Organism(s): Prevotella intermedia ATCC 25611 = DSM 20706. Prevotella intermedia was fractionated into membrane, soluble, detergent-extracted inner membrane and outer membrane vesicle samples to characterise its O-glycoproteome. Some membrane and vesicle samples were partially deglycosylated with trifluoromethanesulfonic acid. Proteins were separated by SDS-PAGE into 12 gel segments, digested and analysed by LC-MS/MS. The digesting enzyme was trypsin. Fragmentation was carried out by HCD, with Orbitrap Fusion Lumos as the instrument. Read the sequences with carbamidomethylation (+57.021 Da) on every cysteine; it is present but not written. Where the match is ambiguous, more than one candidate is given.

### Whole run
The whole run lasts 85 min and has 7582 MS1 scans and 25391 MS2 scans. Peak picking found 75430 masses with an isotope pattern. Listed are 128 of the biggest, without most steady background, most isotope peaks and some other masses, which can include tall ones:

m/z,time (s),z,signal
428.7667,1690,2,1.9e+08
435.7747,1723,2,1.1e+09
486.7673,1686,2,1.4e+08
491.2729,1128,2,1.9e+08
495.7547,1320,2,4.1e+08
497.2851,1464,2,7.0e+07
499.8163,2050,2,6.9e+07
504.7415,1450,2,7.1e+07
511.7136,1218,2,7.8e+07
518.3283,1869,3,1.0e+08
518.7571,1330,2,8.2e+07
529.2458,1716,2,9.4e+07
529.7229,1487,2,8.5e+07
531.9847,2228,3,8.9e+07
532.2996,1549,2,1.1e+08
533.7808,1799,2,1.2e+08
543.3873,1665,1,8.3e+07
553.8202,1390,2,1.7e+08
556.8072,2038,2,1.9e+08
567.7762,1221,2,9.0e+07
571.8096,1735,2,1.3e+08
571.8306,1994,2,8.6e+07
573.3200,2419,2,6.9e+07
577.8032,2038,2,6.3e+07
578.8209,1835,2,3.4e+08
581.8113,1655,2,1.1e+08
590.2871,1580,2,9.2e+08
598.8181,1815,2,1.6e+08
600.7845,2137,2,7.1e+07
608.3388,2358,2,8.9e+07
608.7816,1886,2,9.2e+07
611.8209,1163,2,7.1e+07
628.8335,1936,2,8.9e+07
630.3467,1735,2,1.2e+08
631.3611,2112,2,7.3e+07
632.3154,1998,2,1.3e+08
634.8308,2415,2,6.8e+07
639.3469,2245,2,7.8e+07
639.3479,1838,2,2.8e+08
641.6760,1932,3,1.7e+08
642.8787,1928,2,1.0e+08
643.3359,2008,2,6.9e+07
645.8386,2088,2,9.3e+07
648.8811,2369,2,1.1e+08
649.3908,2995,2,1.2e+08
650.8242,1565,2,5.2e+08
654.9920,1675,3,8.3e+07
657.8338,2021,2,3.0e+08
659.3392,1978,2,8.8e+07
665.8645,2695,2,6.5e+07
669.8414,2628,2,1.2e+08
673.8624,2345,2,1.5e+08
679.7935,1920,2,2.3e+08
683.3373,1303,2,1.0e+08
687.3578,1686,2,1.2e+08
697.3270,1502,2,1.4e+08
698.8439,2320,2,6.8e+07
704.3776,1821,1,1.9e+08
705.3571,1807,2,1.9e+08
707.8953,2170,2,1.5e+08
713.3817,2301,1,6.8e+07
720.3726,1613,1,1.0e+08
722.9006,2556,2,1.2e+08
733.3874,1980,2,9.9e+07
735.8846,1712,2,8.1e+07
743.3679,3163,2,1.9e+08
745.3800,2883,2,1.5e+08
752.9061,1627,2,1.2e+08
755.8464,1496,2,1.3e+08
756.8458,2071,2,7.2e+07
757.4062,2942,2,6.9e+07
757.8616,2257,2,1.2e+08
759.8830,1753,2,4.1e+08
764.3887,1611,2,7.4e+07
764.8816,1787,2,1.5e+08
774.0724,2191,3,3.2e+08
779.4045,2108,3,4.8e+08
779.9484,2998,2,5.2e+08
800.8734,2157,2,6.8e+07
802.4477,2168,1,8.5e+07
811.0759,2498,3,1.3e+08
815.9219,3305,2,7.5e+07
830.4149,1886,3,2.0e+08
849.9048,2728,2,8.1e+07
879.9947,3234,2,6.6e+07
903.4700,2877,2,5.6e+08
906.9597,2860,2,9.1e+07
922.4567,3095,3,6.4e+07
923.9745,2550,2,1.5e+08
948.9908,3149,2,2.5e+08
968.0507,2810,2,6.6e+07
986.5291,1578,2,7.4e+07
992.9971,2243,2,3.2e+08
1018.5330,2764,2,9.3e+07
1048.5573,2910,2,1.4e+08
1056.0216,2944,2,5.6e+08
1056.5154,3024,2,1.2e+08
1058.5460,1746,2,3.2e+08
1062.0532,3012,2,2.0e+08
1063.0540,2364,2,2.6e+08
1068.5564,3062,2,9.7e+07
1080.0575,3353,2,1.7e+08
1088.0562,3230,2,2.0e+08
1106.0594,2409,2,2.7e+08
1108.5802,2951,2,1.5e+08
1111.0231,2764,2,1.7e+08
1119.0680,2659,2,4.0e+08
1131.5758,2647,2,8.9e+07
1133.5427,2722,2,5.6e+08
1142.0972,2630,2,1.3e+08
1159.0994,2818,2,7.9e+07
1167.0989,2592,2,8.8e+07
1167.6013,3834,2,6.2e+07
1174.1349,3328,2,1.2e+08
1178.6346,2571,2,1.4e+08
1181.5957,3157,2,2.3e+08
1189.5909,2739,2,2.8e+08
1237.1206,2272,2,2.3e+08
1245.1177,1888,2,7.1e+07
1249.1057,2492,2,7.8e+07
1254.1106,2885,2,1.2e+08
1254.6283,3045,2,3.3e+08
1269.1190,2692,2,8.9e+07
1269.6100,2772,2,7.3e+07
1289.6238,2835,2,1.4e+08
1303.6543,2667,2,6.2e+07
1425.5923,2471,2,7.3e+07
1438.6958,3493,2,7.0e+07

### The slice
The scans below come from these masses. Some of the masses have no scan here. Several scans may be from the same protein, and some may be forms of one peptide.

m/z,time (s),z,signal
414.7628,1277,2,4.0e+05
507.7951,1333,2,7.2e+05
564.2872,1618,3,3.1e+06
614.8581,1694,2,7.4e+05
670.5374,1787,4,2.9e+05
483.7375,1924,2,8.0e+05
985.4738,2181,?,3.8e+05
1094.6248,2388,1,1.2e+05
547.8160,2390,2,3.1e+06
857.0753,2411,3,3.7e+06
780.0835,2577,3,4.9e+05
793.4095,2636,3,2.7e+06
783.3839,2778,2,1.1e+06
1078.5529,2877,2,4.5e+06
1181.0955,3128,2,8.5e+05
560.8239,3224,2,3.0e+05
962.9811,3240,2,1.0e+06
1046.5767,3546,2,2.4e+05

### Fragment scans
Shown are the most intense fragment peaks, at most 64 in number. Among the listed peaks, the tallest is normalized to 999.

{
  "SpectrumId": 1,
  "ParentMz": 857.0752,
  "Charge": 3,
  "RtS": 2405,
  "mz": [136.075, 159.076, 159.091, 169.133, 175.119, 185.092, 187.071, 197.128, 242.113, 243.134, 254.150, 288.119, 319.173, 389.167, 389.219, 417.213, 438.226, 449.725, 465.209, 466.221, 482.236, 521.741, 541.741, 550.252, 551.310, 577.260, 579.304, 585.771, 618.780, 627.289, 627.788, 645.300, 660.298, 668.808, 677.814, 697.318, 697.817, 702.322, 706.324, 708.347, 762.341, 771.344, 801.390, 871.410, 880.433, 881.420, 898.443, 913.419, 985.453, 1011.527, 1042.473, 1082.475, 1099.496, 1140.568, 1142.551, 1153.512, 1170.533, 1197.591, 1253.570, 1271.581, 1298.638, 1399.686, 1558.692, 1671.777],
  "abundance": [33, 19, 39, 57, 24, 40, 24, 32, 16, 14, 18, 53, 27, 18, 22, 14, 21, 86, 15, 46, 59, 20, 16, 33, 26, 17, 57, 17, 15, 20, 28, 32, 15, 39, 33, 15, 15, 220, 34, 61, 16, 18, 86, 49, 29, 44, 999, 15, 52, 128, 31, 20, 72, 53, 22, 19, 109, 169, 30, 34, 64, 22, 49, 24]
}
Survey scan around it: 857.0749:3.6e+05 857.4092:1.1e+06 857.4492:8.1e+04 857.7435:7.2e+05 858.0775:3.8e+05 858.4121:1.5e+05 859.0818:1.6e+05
Peak labels: 175.119 -> y1, 319.173 -> y3, 482.236 -> y4, 645.300 -> y5, 702.322 -> y6, 801.390 -> y7, 898.443 -> y8, 449.725 -> y8^2+, 1011.527 -> y9, 1140.568 -> y10, 1197.591 -> y11, 1298.638 -> y12, 1399.686 -> y13, 466.221 -> b4, 579.304 -> b5, 708.347 -> b6, 871.410 -> b7, 985.453 -> b8, 1042.473 -> b9, 521.741 -> b9^2+, 1099.496 -> b10, 550.252 -> b10^2+, 1170.533 -> b11, 585.771 -> b11^2+, 1271.581 -> b12, 1558.692 -> b15, 1671.777 -> b16, 465.209 -> y4-NH3, 627.289 -> y5-H2O, 880.433 -> y8-H2O, 881.420 -> y8-NH3, 1082.475 -> b10-NH3, 541.741 -> b10-NH3^2+, 1153.512 -> b11-NH3, 577.260 -> b11-NH3^2+, 1253.570 -> b12-H2O, 677.814 -> b13-H2O^2+, 706.324 -> b14-H2O^2+, 771.344 -> b15-NH3^2+, 438.226 -> a4, 551.310 -> a5, 159.076 -> int TG, 169.133 -> int PV-CO, 187.071 -> int GE, 197.128 -> int PV, 243.134 -> int IE, 254.150 -> int PVG, 288.119 -> int TGE, 389.167 -> int TTGE, 417.213 -> int PVGY, 136.075 -> immonium Y, 159.091 -> immonium W
Sequence: WAAHIEYNGGATTGELPVGYYGSR (confidence 99%)

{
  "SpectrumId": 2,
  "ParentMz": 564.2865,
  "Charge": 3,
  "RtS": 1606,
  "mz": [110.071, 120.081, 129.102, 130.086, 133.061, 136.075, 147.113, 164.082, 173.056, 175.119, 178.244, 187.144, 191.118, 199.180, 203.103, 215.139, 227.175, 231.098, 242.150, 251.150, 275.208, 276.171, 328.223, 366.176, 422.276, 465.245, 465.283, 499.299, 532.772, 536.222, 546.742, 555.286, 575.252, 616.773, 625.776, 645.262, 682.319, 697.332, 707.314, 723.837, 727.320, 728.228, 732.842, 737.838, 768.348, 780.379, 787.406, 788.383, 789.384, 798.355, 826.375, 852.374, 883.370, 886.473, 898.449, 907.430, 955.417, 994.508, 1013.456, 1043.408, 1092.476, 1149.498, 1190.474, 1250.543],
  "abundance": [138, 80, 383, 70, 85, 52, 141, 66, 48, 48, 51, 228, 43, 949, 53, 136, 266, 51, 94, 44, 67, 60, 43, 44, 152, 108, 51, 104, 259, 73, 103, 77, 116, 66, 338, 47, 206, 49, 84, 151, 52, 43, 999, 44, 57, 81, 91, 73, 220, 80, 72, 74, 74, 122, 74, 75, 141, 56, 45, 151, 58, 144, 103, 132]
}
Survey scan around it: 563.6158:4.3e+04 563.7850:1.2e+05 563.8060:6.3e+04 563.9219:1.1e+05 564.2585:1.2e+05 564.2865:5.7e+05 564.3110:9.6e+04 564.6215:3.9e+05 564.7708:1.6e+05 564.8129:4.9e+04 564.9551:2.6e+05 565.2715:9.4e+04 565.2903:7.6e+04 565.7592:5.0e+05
Peak labels: 147.113 -> y1, 275.208 -> y2, 422.276 -> y3, 697.332 -> y5, 826.375 -> y6, 955.417 -> y7, 1092.476 -> y8, 546.742 -> y8^2+, 1149.498 -> y9, 575.252 -> y9^2+, 1250.543 -> y10, 625.776 -> y10^2+, 682.319 -> y11^2+, 732.842 -> y12^2+, 789.384 -> y13^2+, 227.175 -> b2, 328.223 -> b3, 129.102 -> y1-H2O, 130.086 -> y1-NH3, 616.773 -> y10-H2O^2+, 723.837 -> y12-H2O^2+, 780.379 -> y13-H2O^2+, 199.180 -> a2, 187.144 -> int IT-CO, 215.139 -> int IT, 276.171 -> int FK, 110.071 -> immonium H, 120.081 -> immonium F
Sequence: IITLTGHEECDFKK (confidence 99%)

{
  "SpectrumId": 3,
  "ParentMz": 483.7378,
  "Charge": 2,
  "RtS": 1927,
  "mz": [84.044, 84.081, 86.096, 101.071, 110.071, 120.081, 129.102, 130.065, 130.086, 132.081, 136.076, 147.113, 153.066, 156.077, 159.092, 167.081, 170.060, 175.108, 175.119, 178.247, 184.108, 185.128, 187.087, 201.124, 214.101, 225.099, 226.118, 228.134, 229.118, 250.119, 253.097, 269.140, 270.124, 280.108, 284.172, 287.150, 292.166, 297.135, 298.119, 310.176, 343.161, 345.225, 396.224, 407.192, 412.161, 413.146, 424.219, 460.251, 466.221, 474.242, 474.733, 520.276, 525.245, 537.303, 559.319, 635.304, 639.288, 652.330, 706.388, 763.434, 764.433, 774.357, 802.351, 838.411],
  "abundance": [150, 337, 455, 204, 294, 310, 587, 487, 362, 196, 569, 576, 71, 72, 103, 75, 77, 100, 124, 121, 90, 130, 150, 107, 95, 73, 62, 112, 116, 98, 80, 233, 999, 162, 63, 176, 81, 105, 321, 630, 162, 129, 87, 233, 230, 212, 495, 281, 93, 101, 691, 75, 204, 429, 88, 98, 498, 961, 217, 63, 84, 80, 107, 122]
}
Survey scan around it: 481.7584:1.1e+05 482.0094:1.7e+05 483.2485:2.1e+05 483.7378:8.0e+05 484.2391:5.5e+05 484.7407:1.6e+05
Peak labels: 147.113 -> y1, 310.176 -> y2, 424.219 -> y3, 537.303 -> y4, 652.330 -> y5, 838.411 -> y6, 129.102 -> y1-H2O, 130.086 -> y1-NH3, 292.166 -> y2-H2O, 407.192 -> y3-NH3, 520.276 -> y4-NH3, 635.304 -> y5-NH3, 297.135 -> b2-H2O, 298.119 -> b2-NH3, 412.161 -> b3-H2O, 413.146 -> b3-NH3, 525.245 -> b4-H2O, 639.288 -> b5-H2O, 802.351 -> b6-H2O, 101.071 -> a1, 287.150 -> a2, 474.733 -> prec-H2O^2+, 201.124 -> int DL-CO, 228.134 -> int LN, 229.118 -> int DL, 343.161 -> int DLN, 84.044 -> immonium Q-NH3, 84.081 -> immonium K-NH3, 86.096 -> immonium L/I, 136.076 -> immonium Y, 159.092 -> immonium W
Sequence: QWDLNYK (confidence 99%)
Looks chimeric with: QMFVDVAR, 2+, precursor 483.25. Ions: 175.119 -> y1, 345.225 -> y3, 460.251 -> y4, 559.319 -> y5, 706.388 -> y6

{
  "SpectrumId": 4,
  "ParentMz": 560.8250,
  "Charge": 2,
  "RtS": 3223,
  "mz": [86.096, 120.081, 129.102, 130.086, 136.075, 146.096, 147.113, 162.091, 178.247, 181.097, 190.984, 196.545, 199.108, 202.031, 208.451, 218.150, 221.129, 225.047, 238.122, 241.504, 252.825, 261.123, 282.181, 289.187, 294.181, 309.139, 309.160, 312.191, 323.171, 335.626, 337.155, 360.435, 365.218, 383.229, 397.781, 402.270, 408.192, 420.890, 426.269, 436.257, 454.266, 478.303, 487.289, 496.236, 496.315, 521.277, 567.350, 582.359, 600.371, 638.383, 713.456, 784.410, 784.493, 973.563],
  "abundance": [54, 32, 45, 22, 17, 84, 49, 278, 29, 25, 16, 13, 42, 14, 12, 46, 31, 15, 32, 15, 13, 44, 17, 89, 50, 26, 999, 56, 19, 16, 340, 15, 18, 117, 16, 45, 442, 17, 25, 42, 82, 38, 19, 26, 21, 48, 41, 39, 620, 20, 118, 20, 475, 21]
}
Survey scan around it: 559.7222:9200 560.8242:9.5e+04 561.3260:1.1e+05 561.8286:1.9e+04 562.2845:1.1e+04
Peak labels: no ion series assigned
Sequence: no confident match

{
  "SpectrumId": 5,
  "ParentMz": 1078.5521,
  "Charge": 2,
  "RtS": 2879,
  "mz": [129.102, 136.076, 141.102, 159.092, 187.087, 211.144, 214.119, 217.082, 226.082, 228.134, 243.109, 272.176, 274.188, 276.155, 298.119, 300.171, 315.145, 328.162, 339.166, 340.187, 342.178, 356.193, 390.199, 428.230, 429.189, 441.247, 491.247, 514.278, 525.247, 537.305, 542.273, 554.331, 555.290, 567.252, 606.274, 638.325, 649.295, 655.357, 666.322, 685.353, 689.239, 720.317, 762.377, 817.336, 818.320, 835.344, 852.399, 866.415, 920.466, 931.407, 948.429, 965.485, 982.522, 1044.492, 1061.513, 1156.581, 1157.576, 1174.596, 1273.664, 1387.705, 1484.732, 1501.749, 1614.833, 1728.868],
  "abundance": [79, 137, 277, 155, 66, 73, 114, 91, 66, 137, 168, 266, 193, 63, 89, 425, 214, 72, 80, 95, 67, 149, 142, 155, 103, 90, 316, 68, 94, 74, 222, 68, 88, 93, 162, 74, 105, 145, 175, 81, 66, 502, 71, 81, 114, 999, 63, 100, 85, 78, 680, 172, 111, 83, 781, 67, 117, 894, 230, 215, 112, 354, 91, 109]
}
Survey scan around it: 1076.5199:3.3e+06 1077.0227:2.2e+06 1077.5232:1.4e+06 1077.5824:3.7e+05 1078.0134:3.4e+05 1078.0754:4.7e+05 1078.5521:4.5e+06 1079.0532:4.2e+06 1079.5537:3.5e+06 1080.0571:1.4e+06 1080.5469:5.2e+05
Peak labels: 276.155 -> y2, 390.199 -> y3, 491.247 -> y4, 606.274 -> y5, 720.317 -> y6, 835.344 -> y7, 948.429 -> y8, 1061.513 -> y9, 1174.596 -> y10, 1273.664 -> y11, 1387.705 -> y12, 1501.749 -> y13, 1614.833 -> y14, 1728.868 -> y15, 300.171 -> b2, 428.230 -> b3, 542.273 -> b4, 655.357 -> b5, 129.102 -> y1-H2O, 817.336 -> y7-H2O, 818.320 -> y7-NH3, 931.407 -> y8-NH3, 1044.492 -> y9-NH3, 1156.581 -> y10-H2O, 1157.576 -> y10-NH3, 685.353 -> y12-H2O^2+, 1484.732 -> y13-NH3, 920.466 -> y16-NH3^2+, 525.247 -> b4-NH3, 638.325 -> b5-NH3, 866.415 -> b7-NH3, 965.485 -> b8-NH3, 272.176 -> a2, 514.278 -> a4, 214.119 -> int NV, 217.082 -> int DT, 228.134 -> int NL, 243.109 -> int QN, 315.145 -> int WQ, 328.162 -> int NNV, 342.178 -> int NLN, 356.193 -> int QNL, 429.189 -> int WQN, 441.247 -> int LNNV, 159.092 -> immonium W
Sequence: IWQNLNNVLLIDNDTNEK (confidence 99%)

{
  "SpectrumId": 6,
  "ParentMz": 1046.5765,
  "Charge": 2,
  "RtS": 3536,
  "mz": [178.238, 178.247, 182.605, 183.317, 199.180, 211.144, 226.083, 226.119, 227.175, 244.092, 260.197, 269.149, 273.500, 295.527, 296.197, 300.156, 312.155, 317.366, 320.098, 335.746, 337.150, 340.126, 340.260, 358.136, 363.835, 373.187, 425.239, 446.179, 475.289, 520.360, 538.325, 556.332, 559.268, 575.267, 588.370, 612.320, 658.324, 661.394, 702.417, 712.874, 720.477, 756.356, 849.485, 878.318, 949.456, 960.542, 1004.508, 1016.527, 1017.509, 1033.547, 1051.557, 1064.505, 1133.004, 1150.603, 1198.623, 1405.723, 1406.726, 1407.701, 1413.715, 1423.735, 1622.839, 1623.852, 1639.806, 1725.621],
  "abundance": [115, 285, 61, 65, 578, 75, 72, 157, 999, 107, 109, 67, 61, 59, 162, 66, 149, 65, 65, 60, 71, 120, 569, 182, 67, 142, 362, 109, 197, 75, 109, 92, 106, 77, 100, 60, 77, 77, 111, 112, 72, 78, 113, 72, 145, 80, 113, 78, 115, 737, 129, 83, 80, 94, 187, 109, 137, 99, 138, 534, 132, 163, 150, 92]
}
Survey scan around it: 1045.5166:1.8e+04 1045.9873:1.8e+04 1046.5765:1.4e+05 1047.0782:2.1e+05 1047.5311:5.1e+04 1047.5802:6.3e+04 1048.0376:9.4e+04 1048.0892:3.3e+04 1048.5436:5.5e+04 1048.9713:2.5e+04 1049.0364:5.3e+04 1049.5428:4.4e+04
Peak labels: 260.197 -> y2, 475.289 -> y4, 588.370 -> y5, 702.417 -> y6, 849.485 -> y7, 1051.557 -> y8, 1198.623 -> y9, 1423.735 -> y11, 1639.806 -> y13, 227.175 -> b2, 340.260 -> b3, 1033.547 -> y8-H2O, 1405.723 -> y11-H2O, 1406.726 -> y11-NH3, 199.180 -> a2, 226.119 -> int PQ, 373.187 -> int PQF
Sequence: LILLSEPQFW(ox)FNLNTLK (confidence 90%)

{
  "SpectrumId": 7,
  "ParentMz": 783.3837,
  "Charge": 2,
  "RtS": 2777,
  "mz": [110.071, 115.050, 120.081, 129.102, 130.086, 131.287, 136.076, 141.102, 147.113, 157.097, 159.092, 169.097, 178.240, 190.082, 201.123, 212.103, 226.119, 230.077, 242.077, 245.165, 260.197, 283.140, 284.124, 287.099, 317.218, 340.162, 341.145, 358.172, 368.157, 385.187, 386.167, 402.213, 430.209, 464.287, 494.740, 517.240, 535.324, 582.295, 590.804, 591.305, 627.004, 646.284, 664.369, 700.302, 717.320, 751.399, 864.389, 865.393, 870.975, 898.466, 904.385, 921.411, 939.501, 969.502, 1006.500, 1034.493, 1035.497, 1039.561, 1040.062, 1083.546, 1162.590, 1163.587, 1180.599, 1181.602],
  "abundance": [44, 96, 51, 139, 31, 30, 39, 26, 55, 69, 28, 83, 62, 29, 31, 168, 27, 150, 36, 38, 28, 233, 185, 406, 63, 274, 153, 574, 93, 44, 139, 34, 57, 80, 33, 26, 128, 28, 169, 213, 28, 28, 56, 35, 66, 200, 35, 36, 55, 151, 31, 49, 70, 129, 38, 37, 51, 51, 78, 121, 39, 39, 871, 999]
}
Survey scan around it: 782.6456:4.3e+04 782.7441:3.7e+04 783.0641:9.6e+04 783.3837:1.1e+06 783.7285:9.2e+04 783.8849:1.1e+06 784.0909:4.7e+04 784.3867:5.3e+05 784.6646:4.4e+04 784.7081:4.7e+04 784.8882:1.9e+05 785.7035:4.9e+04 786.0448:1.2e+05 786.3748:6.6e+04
Peak labels: 147.113 -> y1, 260.197 -> y2, 317.218 -> y3, 464.287 -> y4, 535.324 -> y5, 664.369 -> y6, 751.399 -> y7, 898.466 -> y8, 969.502 -> y9, 1083.546 -> y10, 1180.599 -> y11, 590.804 -> y11^2+, 115.050 -> b2, 230.077 -> b3, 287.099 -> b4, 386.167 -> b5, 129.102 -> y1-H2O, 130.086 -> y1-NH3, 1162.590 -> y11-H2O, 582.295 -> y11-NH3^2+, 368.157 -> b5-H2O, 358.172 -> a5, 157.097 -> int GV, 212.103 -> int PN, 283.140 -> int PNA, 430.209 -> int PNAF, 517.240 -> int PNAFS, 646.284 -> int PNAFSE, 120.081 -> immonium F, 591.305 -> y11^2+ iso1, 1163.587 -> y11-H2O iso1, 1181.602 -> y11 iso1
Sequence: GGDGVPNAFSEAFGIK (confidence 99%)

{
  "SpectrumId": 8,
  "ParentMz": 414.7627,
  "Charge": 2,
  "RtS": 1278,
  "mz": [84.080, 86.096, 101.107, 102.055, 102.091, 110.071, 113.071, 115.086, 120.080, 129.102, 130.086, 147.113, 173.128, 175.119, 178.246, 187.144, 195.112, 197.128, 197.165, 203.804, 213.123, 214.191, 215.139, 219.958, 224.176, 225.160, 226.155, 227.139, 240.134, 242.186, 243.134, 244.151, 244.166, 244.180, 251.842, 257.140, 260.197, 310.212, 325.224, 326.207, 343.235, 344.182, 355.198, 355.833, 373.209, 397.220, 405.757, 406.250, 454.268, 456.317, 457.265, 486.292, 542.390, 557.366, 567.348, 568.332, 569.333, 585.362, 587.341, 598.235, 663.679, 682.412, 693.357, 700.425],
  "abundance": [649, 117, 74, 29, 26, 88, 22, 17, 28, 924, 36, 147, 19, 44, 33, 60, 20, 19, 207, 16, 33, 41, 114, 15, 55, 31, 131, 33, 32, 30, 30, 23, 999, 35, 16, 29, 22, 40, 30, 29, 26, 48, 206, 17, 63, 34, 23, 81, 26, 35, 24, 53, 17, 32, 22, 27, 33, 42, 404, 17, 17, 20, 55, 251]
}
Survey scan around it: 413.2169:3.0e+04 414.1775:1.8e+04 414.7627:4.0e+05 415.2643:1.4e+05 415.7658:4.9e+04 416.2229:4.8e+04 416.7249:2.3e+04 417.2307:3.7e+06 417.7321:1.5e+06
Peak labels: 147.113 -> y1, 244.166 -> y2, 373.209 -> y3, 486.292 -> y4, 587.341 -> y5, 700.425 -> y6, 242.186 -> b2, 343.235 -> b3, 456.317 -> b4, 585.362 -> b5, 682.412 -> b6, 129.102 -> y1-H2O, 130.086 -> y1-NH3, 226.155 -> y2-H2O, 227.139 -> y2-NH3, 355.198 -> y3-H2O, 569.333 -> y5-H2O, 224.176 -> b2-H2O, 225.160 -> b2-NH3, 325.224 -> b3-H2O, 326.207 -> b3-NH3, 567.348 -> b5-H2O, 568.332 -> b5-NH3, 101.107 -> a1, 214.191 -> a2, 557.366 -> a5, 405.757 -> prec-H2O^2+, 406.250 -> prec-NH3^2+, 187.144 -> int IT-CO, 197.128 -> int IT-H2O, 215.139 -> int IT, 243.134 -> int IE, 344.182 -> int TIE, 457.265 -> int ITIE, 84.080 -> immonium K-NH3, 86.096 -> immonium L/I, 102.055 -> immonium E
Sequence: KITIEPK (confidence 99%)

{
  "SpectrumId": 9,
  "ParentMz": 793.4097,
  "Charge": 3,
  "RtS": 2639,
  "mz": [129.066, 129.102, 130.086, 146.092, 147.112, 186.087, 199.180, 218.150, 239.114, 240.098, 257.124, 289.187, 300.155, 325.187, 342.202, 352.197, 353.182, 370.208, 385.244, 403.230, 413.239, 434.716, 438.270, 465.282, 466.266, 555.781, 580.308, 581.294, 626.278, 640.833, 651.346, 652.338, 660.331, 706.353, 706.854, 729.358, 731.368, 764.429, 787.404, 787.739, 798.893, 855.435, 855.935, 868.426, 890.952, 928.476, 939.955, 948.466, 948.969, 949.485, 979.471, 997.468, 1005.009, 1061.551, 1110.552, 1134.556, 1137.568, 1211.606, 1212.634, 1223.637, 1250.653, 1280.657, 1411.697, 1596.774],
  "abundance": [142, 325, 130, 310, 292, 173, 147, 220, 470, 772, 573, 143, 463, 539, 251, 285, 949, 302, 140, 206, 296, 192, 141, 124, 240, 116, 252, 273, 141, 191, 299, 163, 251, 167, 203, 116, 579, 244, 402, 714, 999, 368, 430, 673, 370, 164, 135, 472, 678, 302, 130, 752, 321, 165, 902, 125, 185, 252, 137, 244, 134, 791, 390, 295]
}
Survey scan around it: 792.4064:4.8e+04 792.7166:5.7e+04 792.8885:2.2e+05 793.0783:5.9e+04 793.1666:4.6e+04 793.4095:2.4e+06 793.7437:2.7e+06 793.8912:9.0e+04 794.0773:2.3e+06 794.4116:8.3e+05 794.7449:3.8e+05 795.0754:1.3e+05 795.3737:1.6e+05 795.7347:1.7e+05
Peak labels: 147.112 -> y1, 218.150 -> y2, 289.187 -> y3, 403.230 -> y4, 660.331 -> y6, 731.368 -> y7, 868.426 -> y8, 434.716 -> y8^2+, 997.468 -> y9, 1110.552 -> y10, 555.781 -> y10^2+, 1223.637 -> y11, 1280.657 -> y12, 640.833 -> y12^2+, 1411.697 -> y13, 706.353 -> y13^2+, 1596.774 -> y15, 798.893 -> y15^2+, 855.435 -> y16^2+, 890.952 -> y17^2+, 948.466 -> y18^2+, 1005.009 -> y19^2+, 1061.551 -> y20^2+, 257.124 -> b2, 370.208 -> b3, 129.102 -> y1-H2O, 130.086 -> y1-NH3, 939.955 -> y18-NH3^2+, 239.114 -> b2-H2O, 240.098 -> b2-NH3, 352.197 -> b3-H2O, 353.182 -> b3-NH3, 465.282 -> b4-H2O, 466.266 -> b4-NH3, 580.308 -> b5-H2O, 581.294 -> b5-NH3, 651.346 -> b6-H2O, 764.429 -> b7-H2O, 1137.568 -> b11-H2O, 1250.653 -> b12-H2O, 787.404 -> prec-H2O^3+, 787.739 -> prec-NH3^3+, 186.087 -> int GQ, 300.155 -> int IDA, 342.202 -> int IID, 413.239 -> int IIDA, 706.854 -> y13^2+ iso1, 855.935 -> y16^2+ iso1, 948.969 -> y18^2+ iso1
Sequence: QQIIDAIGQMGIIEHAQENAAK (confidence 99%)

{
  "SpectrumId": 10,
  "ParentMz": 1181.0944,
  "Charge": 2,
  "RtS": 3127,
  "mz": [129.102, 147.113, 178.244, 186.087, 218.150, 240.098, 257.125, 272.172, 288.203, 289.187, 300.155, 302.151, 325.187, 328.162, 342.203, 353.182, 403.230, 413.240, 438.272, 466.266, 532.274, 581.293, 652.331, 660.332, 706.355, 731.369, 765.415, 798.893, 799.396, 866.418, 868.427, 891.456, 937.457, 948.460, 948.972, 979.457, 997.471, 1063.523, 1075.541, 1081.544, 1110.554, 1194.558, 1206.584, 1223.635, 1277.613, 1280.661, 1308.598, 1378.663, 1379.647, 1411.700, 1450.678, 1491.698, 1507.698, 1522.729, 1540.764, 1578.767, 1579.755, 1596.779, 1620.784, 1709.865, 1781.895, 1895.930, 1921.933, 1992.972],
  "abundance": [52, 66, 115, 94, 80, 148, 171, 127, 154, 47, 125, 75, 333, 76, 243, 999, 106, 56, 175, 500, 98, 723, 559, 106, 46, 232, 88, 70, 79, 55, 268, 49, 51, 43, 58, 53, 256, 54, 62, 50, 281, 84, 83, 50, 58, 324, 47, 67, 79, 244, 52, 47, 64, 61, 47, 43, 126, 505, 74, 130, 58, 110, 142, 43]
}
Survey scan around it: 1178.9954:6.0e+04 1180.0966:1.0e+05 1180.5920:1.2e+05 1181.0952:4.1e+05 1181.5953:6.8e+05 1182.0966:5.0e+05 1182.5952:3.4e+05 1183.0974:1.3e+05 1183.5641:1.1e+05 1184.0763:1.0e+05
Against scan 9, this peptide measures about 17.03 Da lighter. Recurring here: that scan's y10, y11, y12, y13, y13^2+, y15, y15^2+ and y18^2+. Shifted by that mass: scan 9's b2 to 240.098, b3 to 353.182.
Peak labels: 147.113 -> y1, 218.150 -> y2, 289.187 -> y3, 403.230 -> y4, 532.274 -> y5, 660.332 -> y6, 731.369 -> y7, 868.427 -> y8, 997.471 -> y9, 1110.554 -> y10, 1223.635 -> y11, 1280.661 -> y12, 1411.700 -> y13, 706.355 -> y13^2+, 1596.779 -> y15, 798.893 -> y15^2+, 1709.865 -> y16, 1895.930 -> y18, 948.460 -> y18^2+, 240.098 -> b2, 353.182 -> b3, 466.266 -> b4, 581.293 -> b5, 652.331 -> b6, 765.415 -> b7, 1081.544 -> b10, 129.102 -> y1-H2O, 979.457 -> y9-H2O, 1522.729 -> y14-NH3, 1578.767 -> y15-H2O, 1579.755 -> y15-NH3, 1063.523 -> b10-H2O, 325.187 -> a3, 438.272 -> a4, 300.155 -> int IDA, 302.151 -> int MGI, 342.203 -> int IID, 413.240 -> int IIDA, 799.396 -> y15^2+ iso1
Sequence: (pyro)-QQIIDAIGQMGIIEHAQENAAK (confidence 99%)
Looks chimeric with: ANAIAPGFIETAMTQQLSDDIR, 2+, precursor 1181.59. Ions: 186.087 -> b2, 257.125 -> b3, 288.203 -> y2, 1075.541 -> y9, 1206.584 -> y10, 1277.613 -> y11, 1378.663 -> y12, 1507.698 -> y13, 1620.784 -> y14, 1921.933 -> y17, 1992.972 -> y18

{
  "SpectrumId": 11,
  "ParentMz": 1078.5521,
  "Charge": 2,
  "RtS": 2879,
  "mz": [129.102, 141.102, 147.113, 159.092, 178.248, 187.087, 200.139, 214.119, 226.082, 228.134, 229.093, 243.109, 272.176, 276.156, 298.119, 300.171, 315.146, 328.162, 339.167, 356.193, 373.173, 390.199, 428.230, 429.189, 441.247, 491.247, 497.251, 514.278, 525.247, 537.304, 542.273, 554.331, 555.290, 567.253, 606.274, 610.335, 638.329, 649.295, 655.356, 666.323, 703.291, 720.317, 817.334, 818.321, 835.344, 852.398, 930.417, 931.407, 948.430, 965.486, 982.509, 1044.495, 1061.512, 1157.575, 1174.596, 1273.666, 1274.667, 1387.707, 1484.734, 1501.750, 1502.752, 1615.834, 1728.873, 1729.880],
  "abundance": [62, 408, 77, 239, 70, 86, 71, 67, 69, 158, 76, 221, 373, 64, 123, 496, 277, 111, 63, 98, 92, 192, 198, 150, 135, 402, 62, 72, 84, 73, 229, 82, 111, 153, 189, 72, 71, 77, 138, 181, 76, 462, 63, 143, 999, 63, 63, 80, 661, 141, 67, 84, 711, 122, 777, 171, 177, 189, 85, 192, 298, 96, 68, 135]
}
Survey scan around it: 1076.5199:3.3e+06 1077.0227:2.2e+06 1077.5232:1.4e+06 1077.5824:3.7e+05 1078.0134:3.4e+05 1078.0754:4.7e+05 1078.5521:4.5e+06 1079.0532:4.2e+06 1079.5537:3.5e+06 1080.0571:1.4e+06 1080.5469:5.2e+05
Same precursor as scan 5 and at about the same time. The peaks in common include that scan's y7, y8, y9, y10, y11, y12, y13 and y15.
Peak labels: 147.113 -> y1, 276.156 -> y2, 390.199 -> y3, 491.247 -> y4, 606.274 -> y5, 720.317 -> y6, 835.344 -> y7, 948.430 -> y8, 1061.512 -> y9, 1174.596 -> y10, 1273.666 -> y11, 1387.707 -> y12, 1501.750 -> y13, 1728.873 -> y15, 300.171 -> b2, 428.230 -> b3, 542.273 -> b4, 655.356 -> b5, 982.509 -> b8, 129.102 -> y1-H2O, 373.173 -> y3-NH3, 703.291 -> y6-NH3, 817.334 -> y7-H2O, 818.321 -> y7-NH3, 930.417 -> y8-H2O, 931.407 -> y8-NH3, 1044.495 -> y9-NH3, 1157.575 -> y10-NH3, 1484.734 -> y13-NH3, 525.247 -> b4-NH3, 638.329 -> b5-NH3, 965.486 -> b8-NH3, 272.176 -> a2, 514.278 -> a4, 200.139 -> int NL-CO, 214.119 -> int NV, 228.134 -> int NL, 229.093 -> int NN, 243.109 -> int QN, 315.146 -> int WQ, 328.162 -> int NNV, 356.193 -> int QNL, 429.189 -> int WQN, 441.247 -> int LNNV, 159.092 -> immonium W, 1274.667 -> y11 iso1, 1502.752 -> y13 iso1, 1729.880 -> y15 iso1
Sequence: IWQNLNNVLLIDNDTNEK (confidence 99%)

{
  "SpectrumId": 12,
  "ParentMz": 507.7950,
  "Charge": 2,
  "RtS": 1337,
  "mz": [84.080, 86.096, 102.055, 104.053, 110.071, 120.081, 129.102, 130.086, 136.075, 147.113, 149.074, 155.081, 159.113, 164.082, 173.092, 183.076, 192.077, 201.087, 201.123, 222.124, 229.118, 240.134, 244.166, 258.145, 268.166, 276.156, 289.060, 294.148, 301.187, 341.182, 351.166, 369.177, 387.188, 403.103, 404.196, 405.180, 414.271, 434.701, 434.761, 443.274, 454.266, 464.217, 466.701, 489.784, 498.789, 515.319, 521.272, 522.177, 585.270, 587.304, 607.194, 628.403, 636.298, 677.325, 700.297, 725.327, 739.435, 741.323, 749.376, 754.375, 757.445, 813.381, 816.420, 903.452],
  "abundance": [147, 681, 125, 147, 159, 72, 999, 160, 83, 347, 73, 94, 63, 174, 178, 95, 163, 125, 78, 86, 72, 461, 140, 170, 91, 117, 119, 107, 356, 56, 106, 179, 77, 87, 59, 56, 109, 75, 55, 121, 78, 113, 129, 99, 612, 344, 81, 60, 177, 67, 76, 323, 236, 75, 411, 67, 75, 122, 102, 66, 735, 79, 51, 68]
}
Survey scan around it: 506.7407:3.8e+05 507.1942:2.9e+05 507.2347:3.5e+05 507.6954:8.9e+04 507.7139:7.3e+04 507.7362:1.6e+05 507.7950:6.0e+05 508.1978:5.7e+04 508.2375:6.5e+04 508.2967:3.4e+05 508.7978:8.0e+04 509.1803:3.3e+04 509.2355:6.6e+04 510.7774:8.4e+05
Peak labels: 147.113 -> y1, 244.166 -> y2, 301.187 -> y3, 414.271 -> y4, 515.319 -> y5, 628.403 -> y6, 757.445 -> y7, 443.274 -> y8^2+, 258.145 -> b2, 387.188 -> b3, 129.102 -> y1-H2O, 130.086 -> y1-NH3, 739.435 -> y7-H2O, 434.761 -> y8-NH3^2+, 240.134 -> b2-H2O, 369.177 -> b3-H2O, 102.055 -> a1, 498.789 -> prec-H2O^2+, 155.081 -> int GP, 268.166 -> int IGP, 84.080 -> immonium K-NH3, 86.096 -> immonium L/I
Sequence: EKEITIGPK (confidence 99%)

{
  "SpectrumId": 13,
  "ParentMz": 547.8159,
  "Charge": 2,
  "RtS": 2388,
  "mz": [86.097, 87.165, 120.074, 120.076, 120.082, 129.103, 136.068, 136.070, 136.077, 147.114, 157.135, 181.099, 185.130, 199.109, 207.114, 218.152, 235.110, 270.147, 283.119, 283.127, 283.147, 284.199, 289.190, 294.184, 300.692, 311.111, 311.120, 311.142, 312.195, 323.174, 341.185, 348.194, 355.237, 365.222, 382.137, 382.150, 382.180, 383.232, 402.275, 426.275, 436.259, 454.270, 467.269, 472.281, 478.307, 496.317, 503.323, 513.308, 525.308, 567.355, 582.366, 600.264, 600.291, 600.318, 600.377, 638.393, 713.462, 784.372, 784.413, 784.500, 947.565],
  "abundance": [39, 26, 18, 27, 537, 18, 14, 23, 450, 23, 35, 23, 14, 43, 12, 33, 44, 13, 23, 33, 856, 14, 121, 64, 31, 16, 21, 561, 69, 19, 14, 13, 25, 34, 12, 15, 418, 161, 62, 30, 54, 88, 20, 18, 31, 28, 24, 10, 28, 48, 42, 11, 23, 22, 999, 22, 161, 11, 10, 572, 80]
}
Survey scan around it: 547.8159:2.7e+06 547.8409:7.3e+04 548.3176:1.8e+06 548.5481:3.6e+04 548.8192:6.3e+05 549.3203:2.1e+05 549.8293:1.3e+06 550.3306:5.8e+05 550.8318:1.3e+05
Peak labels: 147.114 -> y1, 218.152 -> y2, 289.190 -> y3, 402.275 -> y4, 503.323 -> y5, 600.377 -> y6, 300.692 -> y6^2+, 713.462 -> y7, 784.500 -> y8, 947.565 -> y9, 311.142 -> b2, 382.180 -> b3, 129.103 -> y1-H2O, 582.366 -> y6-H2O, 283.147 -> a2, 157.135 -> int AI-CO, 181.099 -> int PT-H2O, 185.130 -> int AI, 199.109 -> int PT, 207.114 -> int YA-CO, 235.110 -> int YA, 294.184 -> int IPT-H2O, 312.195 -> int IPT, 348.194 -> int YAI, 383.232 -> int AIPT, 454.270 -> int PTIAA, 86.097 -> immonium L/I, 120.082 -> immonium F, 136.077 -> immonium Y
Sequence: FYAIPTIAAK (confidence 99%)

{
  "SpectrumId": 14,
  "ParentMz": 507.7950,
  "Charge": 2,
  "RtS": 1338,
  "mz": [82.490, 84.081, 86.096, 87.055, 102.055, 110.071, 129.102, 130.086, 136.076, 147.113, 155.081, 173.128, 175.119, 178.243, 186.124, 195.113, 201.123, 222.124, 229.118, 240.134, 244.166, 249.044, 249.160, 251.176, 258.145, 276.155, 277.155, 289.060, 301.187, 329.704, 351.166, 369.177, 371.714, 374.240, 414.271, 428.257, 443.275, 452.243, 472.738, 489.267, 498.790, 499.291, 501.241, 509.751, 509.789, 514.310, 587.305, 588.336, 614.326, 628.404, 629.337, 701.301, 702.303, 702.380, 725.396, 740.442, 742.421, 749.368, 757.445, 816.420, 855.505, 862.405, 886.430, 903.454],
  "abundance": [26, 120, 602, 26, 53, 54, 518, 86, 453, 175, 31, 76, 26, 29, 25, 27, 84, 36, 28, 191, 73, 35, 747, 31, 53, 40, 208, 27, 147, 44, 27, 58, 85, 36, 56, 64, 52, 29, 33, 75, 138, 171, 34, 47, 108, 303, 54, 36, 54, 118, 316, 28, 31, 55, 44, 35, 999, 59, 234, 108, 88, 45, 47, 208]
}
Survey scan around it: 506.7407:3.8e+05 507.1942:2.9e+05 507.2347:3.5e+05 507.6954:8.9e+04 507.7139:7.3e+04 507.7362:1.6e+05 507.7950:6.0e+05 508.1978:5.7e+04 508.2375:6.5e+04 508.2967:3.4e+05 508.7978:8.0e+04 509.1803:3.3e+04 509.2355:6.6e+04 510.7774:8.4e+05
The same precursor as scan 12 and at about the same time. Shared peaks include scan 12's b2, y1, y2, y3, y4, y6, y7 and y8^2+.
Peak labels: 147.113 -> y1, 244.166 -> y2, 301.187 -> y3, 414.271 -> y4, 628.404 -> y6, 757.445 -> y7, 443.275 -> y8^2+, 258.145 -> b2, 129.102 -> y1-H2O, 130.086 -> y1-NH3, 249.160 -> y5-H2O^2+, 240.134 -> b2-H2O, 369.177 -> b3-H2O, 102.055 -> a1, 498.790 -> prec-H2O^2+, 84.081 -> immonium K-NH3, 86.096 -> immonium L/I, 499.291 -> prec-H2O^2+ iso1
Sequence: EKEITIGPK (confidence 99%)

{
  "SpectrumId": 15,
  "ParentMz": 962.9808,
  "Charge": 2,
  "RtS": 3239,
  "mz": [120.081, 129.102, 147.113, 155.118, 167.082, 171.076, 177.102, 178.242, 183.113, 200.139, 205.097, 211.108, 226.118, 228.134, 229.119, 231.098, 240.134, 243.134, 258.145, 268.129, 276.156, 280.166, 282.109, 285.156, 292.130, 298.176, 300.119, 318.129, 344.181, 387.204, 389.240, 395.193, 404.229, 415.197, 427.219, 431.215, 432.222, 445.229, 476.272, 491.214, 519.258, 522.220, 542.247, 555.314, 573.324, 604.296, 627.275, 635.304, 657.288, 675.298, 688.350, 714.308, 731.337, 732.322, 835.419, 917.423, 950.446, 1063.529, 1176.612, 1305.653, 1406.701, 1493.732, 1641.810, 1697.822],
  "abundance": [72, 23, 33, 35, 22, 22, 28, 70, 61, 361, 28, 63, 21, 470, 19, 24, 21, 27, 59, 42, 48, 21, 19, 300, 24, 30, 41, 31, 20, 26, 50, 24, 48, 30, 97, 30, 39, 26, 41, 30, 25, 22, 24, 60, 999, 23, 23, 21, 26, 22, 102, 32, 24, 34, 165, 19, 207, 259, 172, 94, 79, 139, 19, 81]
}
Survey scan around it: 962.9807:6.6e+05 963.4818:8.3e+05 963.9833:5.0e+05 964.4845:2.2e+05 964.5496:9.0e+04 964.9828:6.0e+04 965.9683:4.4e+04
Peak labels: 147.113 -> y1, 276.156 -> y2, 389.240 -> y3, 476.272 -> y4, 573.324 -> y5, 688.350 -> y6, 835.419 -> y7, 950.446 -> y8, 1063.529 -> y9, 1176.612 -> y10, 1305.653 -> y11, 1406.701 -> y12, 1493.732 -> y13, 1697.822 -> y15, 228.134 -> b2, 285.156 -> b3, 432.222 -> b4, 519.258 -> b5, 129.102 -> y1-H2O, 258.145 -> y2-H2O, 555.314 -> y5-H2O, 211.108 -> b2-NH3, 268.129 -> b3-NH3, 415.197 -> b4-NH3, 731.337 -> b7-H2O, 732.322 -> b7-NH3, 200.139 -> a2, 404.229 -> a4, 177.102 -> int GF-CO, 205.097 -> int GF, 229.119 -> int LD, 231.098 -> int TE, 243.134 -> int EI, 280.166 -> int PSL-H2O, 282.109 -> int DPS-H2O, 292.130 -> int GFS, 298.176 -> int PSL, 300.119 -> int DPS, 318.129 -> int STE, 344.181 -> int TEI, 427.219 -> int PSLE, 431.215 -> int STEI, 491.214 -> int LDFD, 120.081 -> immonium F
Sequence: NLGFSTEILDFDPSLEK (confidence 99%)

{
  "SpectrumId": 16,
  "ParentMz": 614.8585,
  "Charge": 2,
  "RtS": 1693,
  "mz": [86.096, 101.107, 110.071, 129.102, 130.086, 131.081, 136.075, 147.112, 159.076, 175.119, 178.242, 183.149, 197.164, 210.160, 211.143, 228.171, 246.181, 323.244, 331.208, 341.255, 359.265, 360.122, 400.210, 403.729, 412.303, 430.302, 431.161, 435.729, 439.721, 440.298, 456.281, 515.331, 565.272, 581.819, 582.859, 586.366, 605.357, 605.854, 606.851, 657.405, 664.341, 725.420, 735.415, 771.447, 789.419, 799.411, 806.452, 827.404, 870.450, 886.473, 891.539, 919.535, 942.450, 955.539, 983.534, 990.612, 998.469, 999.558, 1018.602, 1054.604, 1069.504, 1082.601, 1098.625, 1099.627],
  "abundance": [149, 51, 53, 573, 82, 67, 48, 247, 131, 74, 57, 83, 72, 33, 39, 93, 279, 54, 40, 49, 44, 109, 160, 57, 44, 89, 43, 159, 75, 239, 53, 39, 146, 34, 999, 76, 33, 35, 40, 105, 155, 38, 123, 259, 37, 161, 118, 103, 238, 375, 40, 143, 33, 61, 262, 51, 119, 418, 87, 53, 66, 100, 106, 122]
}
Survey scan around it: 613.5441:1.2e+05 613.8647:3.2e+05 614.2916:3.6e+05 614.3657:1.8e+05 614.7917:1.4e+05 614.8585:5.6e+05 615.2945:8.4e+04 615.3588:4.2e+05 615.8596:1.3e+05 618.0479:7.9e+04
Peak labels: 147.112 -> y1, 246.181 -> y2, 359.265 -> y3, 430.302 -> y4, 789.419 -> y7, 440.298 -> b4, 799.411 -> b7, 400.210 -> b7^2+, 870.450 -> b8, 435.729 -> b8^2+, 983.534 -> b9, 1082.601 -> b10, 129.102 -> y1-H2O, 130.086 -> y1-NH3, 228.171 -> y2-H2O, 341.255 -> y3-H2O, 725.420 -> y7-CH4SO, 1054.604 -> y10-H2O, 735.415 -> b7-CH4SO, 806.452 -> b8-CH4SO, 919.535 -> b9-CH4SO, 1018.602 -> b10-CH4SO, 412.303 -> a4, 955.539 -> a9, 582.859 -> prec-CH4SO^2+, 605.854 -> prec-H2O^2+, 360.122 -> int PM(ox)D, 431.161 -> int PM(ox)DA, 86.096 -> immonium L/I, 101.107 -> immonium K
Sequence: RVAIPM(ox)DAIVK (confidence 99%)

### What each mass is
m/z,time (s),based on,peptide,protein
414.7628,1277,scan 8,KITIEPK,holA
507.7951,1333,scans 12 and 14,EKEITIGPK,cas9
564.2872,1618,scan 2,IITLTGHEECDFKK,cas9
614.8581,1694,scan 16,RVAIPM(ox)DAIVK,DUF4230 domain-containing protein (A0A2D3NFE1)
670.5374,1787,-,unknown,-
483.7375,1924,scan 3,QWDLNYK,cas9
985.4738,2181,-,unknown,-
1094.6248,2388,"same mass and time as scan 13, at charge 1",FYAIPTIAAK,DUF5020 domain-containing protein (A0A246ETV7)
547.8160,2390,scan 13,FYAIPTIAAK,DUF5020 domain-containing protein (A0A246ETV7)
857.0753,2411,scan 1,WAAHIEYNGGATTGELPVGYYGSR,DUF5020 domain-containing protein (A0A246ETV7)
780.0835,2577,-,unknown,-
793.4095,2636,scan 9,QQIIDAIGQMGIIEHAQENAAK,DUF4230 domain-containing protein (A0A2D3NFE1)
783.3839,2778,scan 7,GGDGVPNAFSEAFGIK,PhoC
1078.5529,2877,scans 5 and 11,IWQNLNNVLLIDNDTNEK,cas9
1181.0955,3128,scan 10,(pyro)-QQIIDAIGQMGIIEHAQENAAK,DUF4230 domain-containing protein (A0A2D3NFE1)
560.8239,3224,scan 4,unknown,-
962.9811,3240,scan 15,NLGFSTEILDFDPSLEK,cas9
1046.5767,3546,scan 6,LILLSEPQFW(ox)FNLNTLK,DUF5020 domain-containing protein (A0A246ETV7)

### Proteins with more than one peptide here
- Scans 1, 6 and 13: 3 peptides of DUF5020 domain-containing protein (CTM53_01600, A0A246ETV7). These scans cover residues 90-113, 191-207 and 237-246 of its 249 residues.
- Scans 2, 3, 5, 11, 12, 14 and 15: 5 peptides of CRISPR-associated endonuclease Cas9 (cas9, A0AAJ3RT62). These scans cover residues 390-398, 412-429, 465-471, 489-502 and 518-534 of its 1380 residues.
- Scans 9, 10 and 16: 2 peptides of DUF4230 domain-containing protein (CTM50_12105, A0A2D3NFE1). These scans cover residues 85-95 and 162-183 of its 228 residues.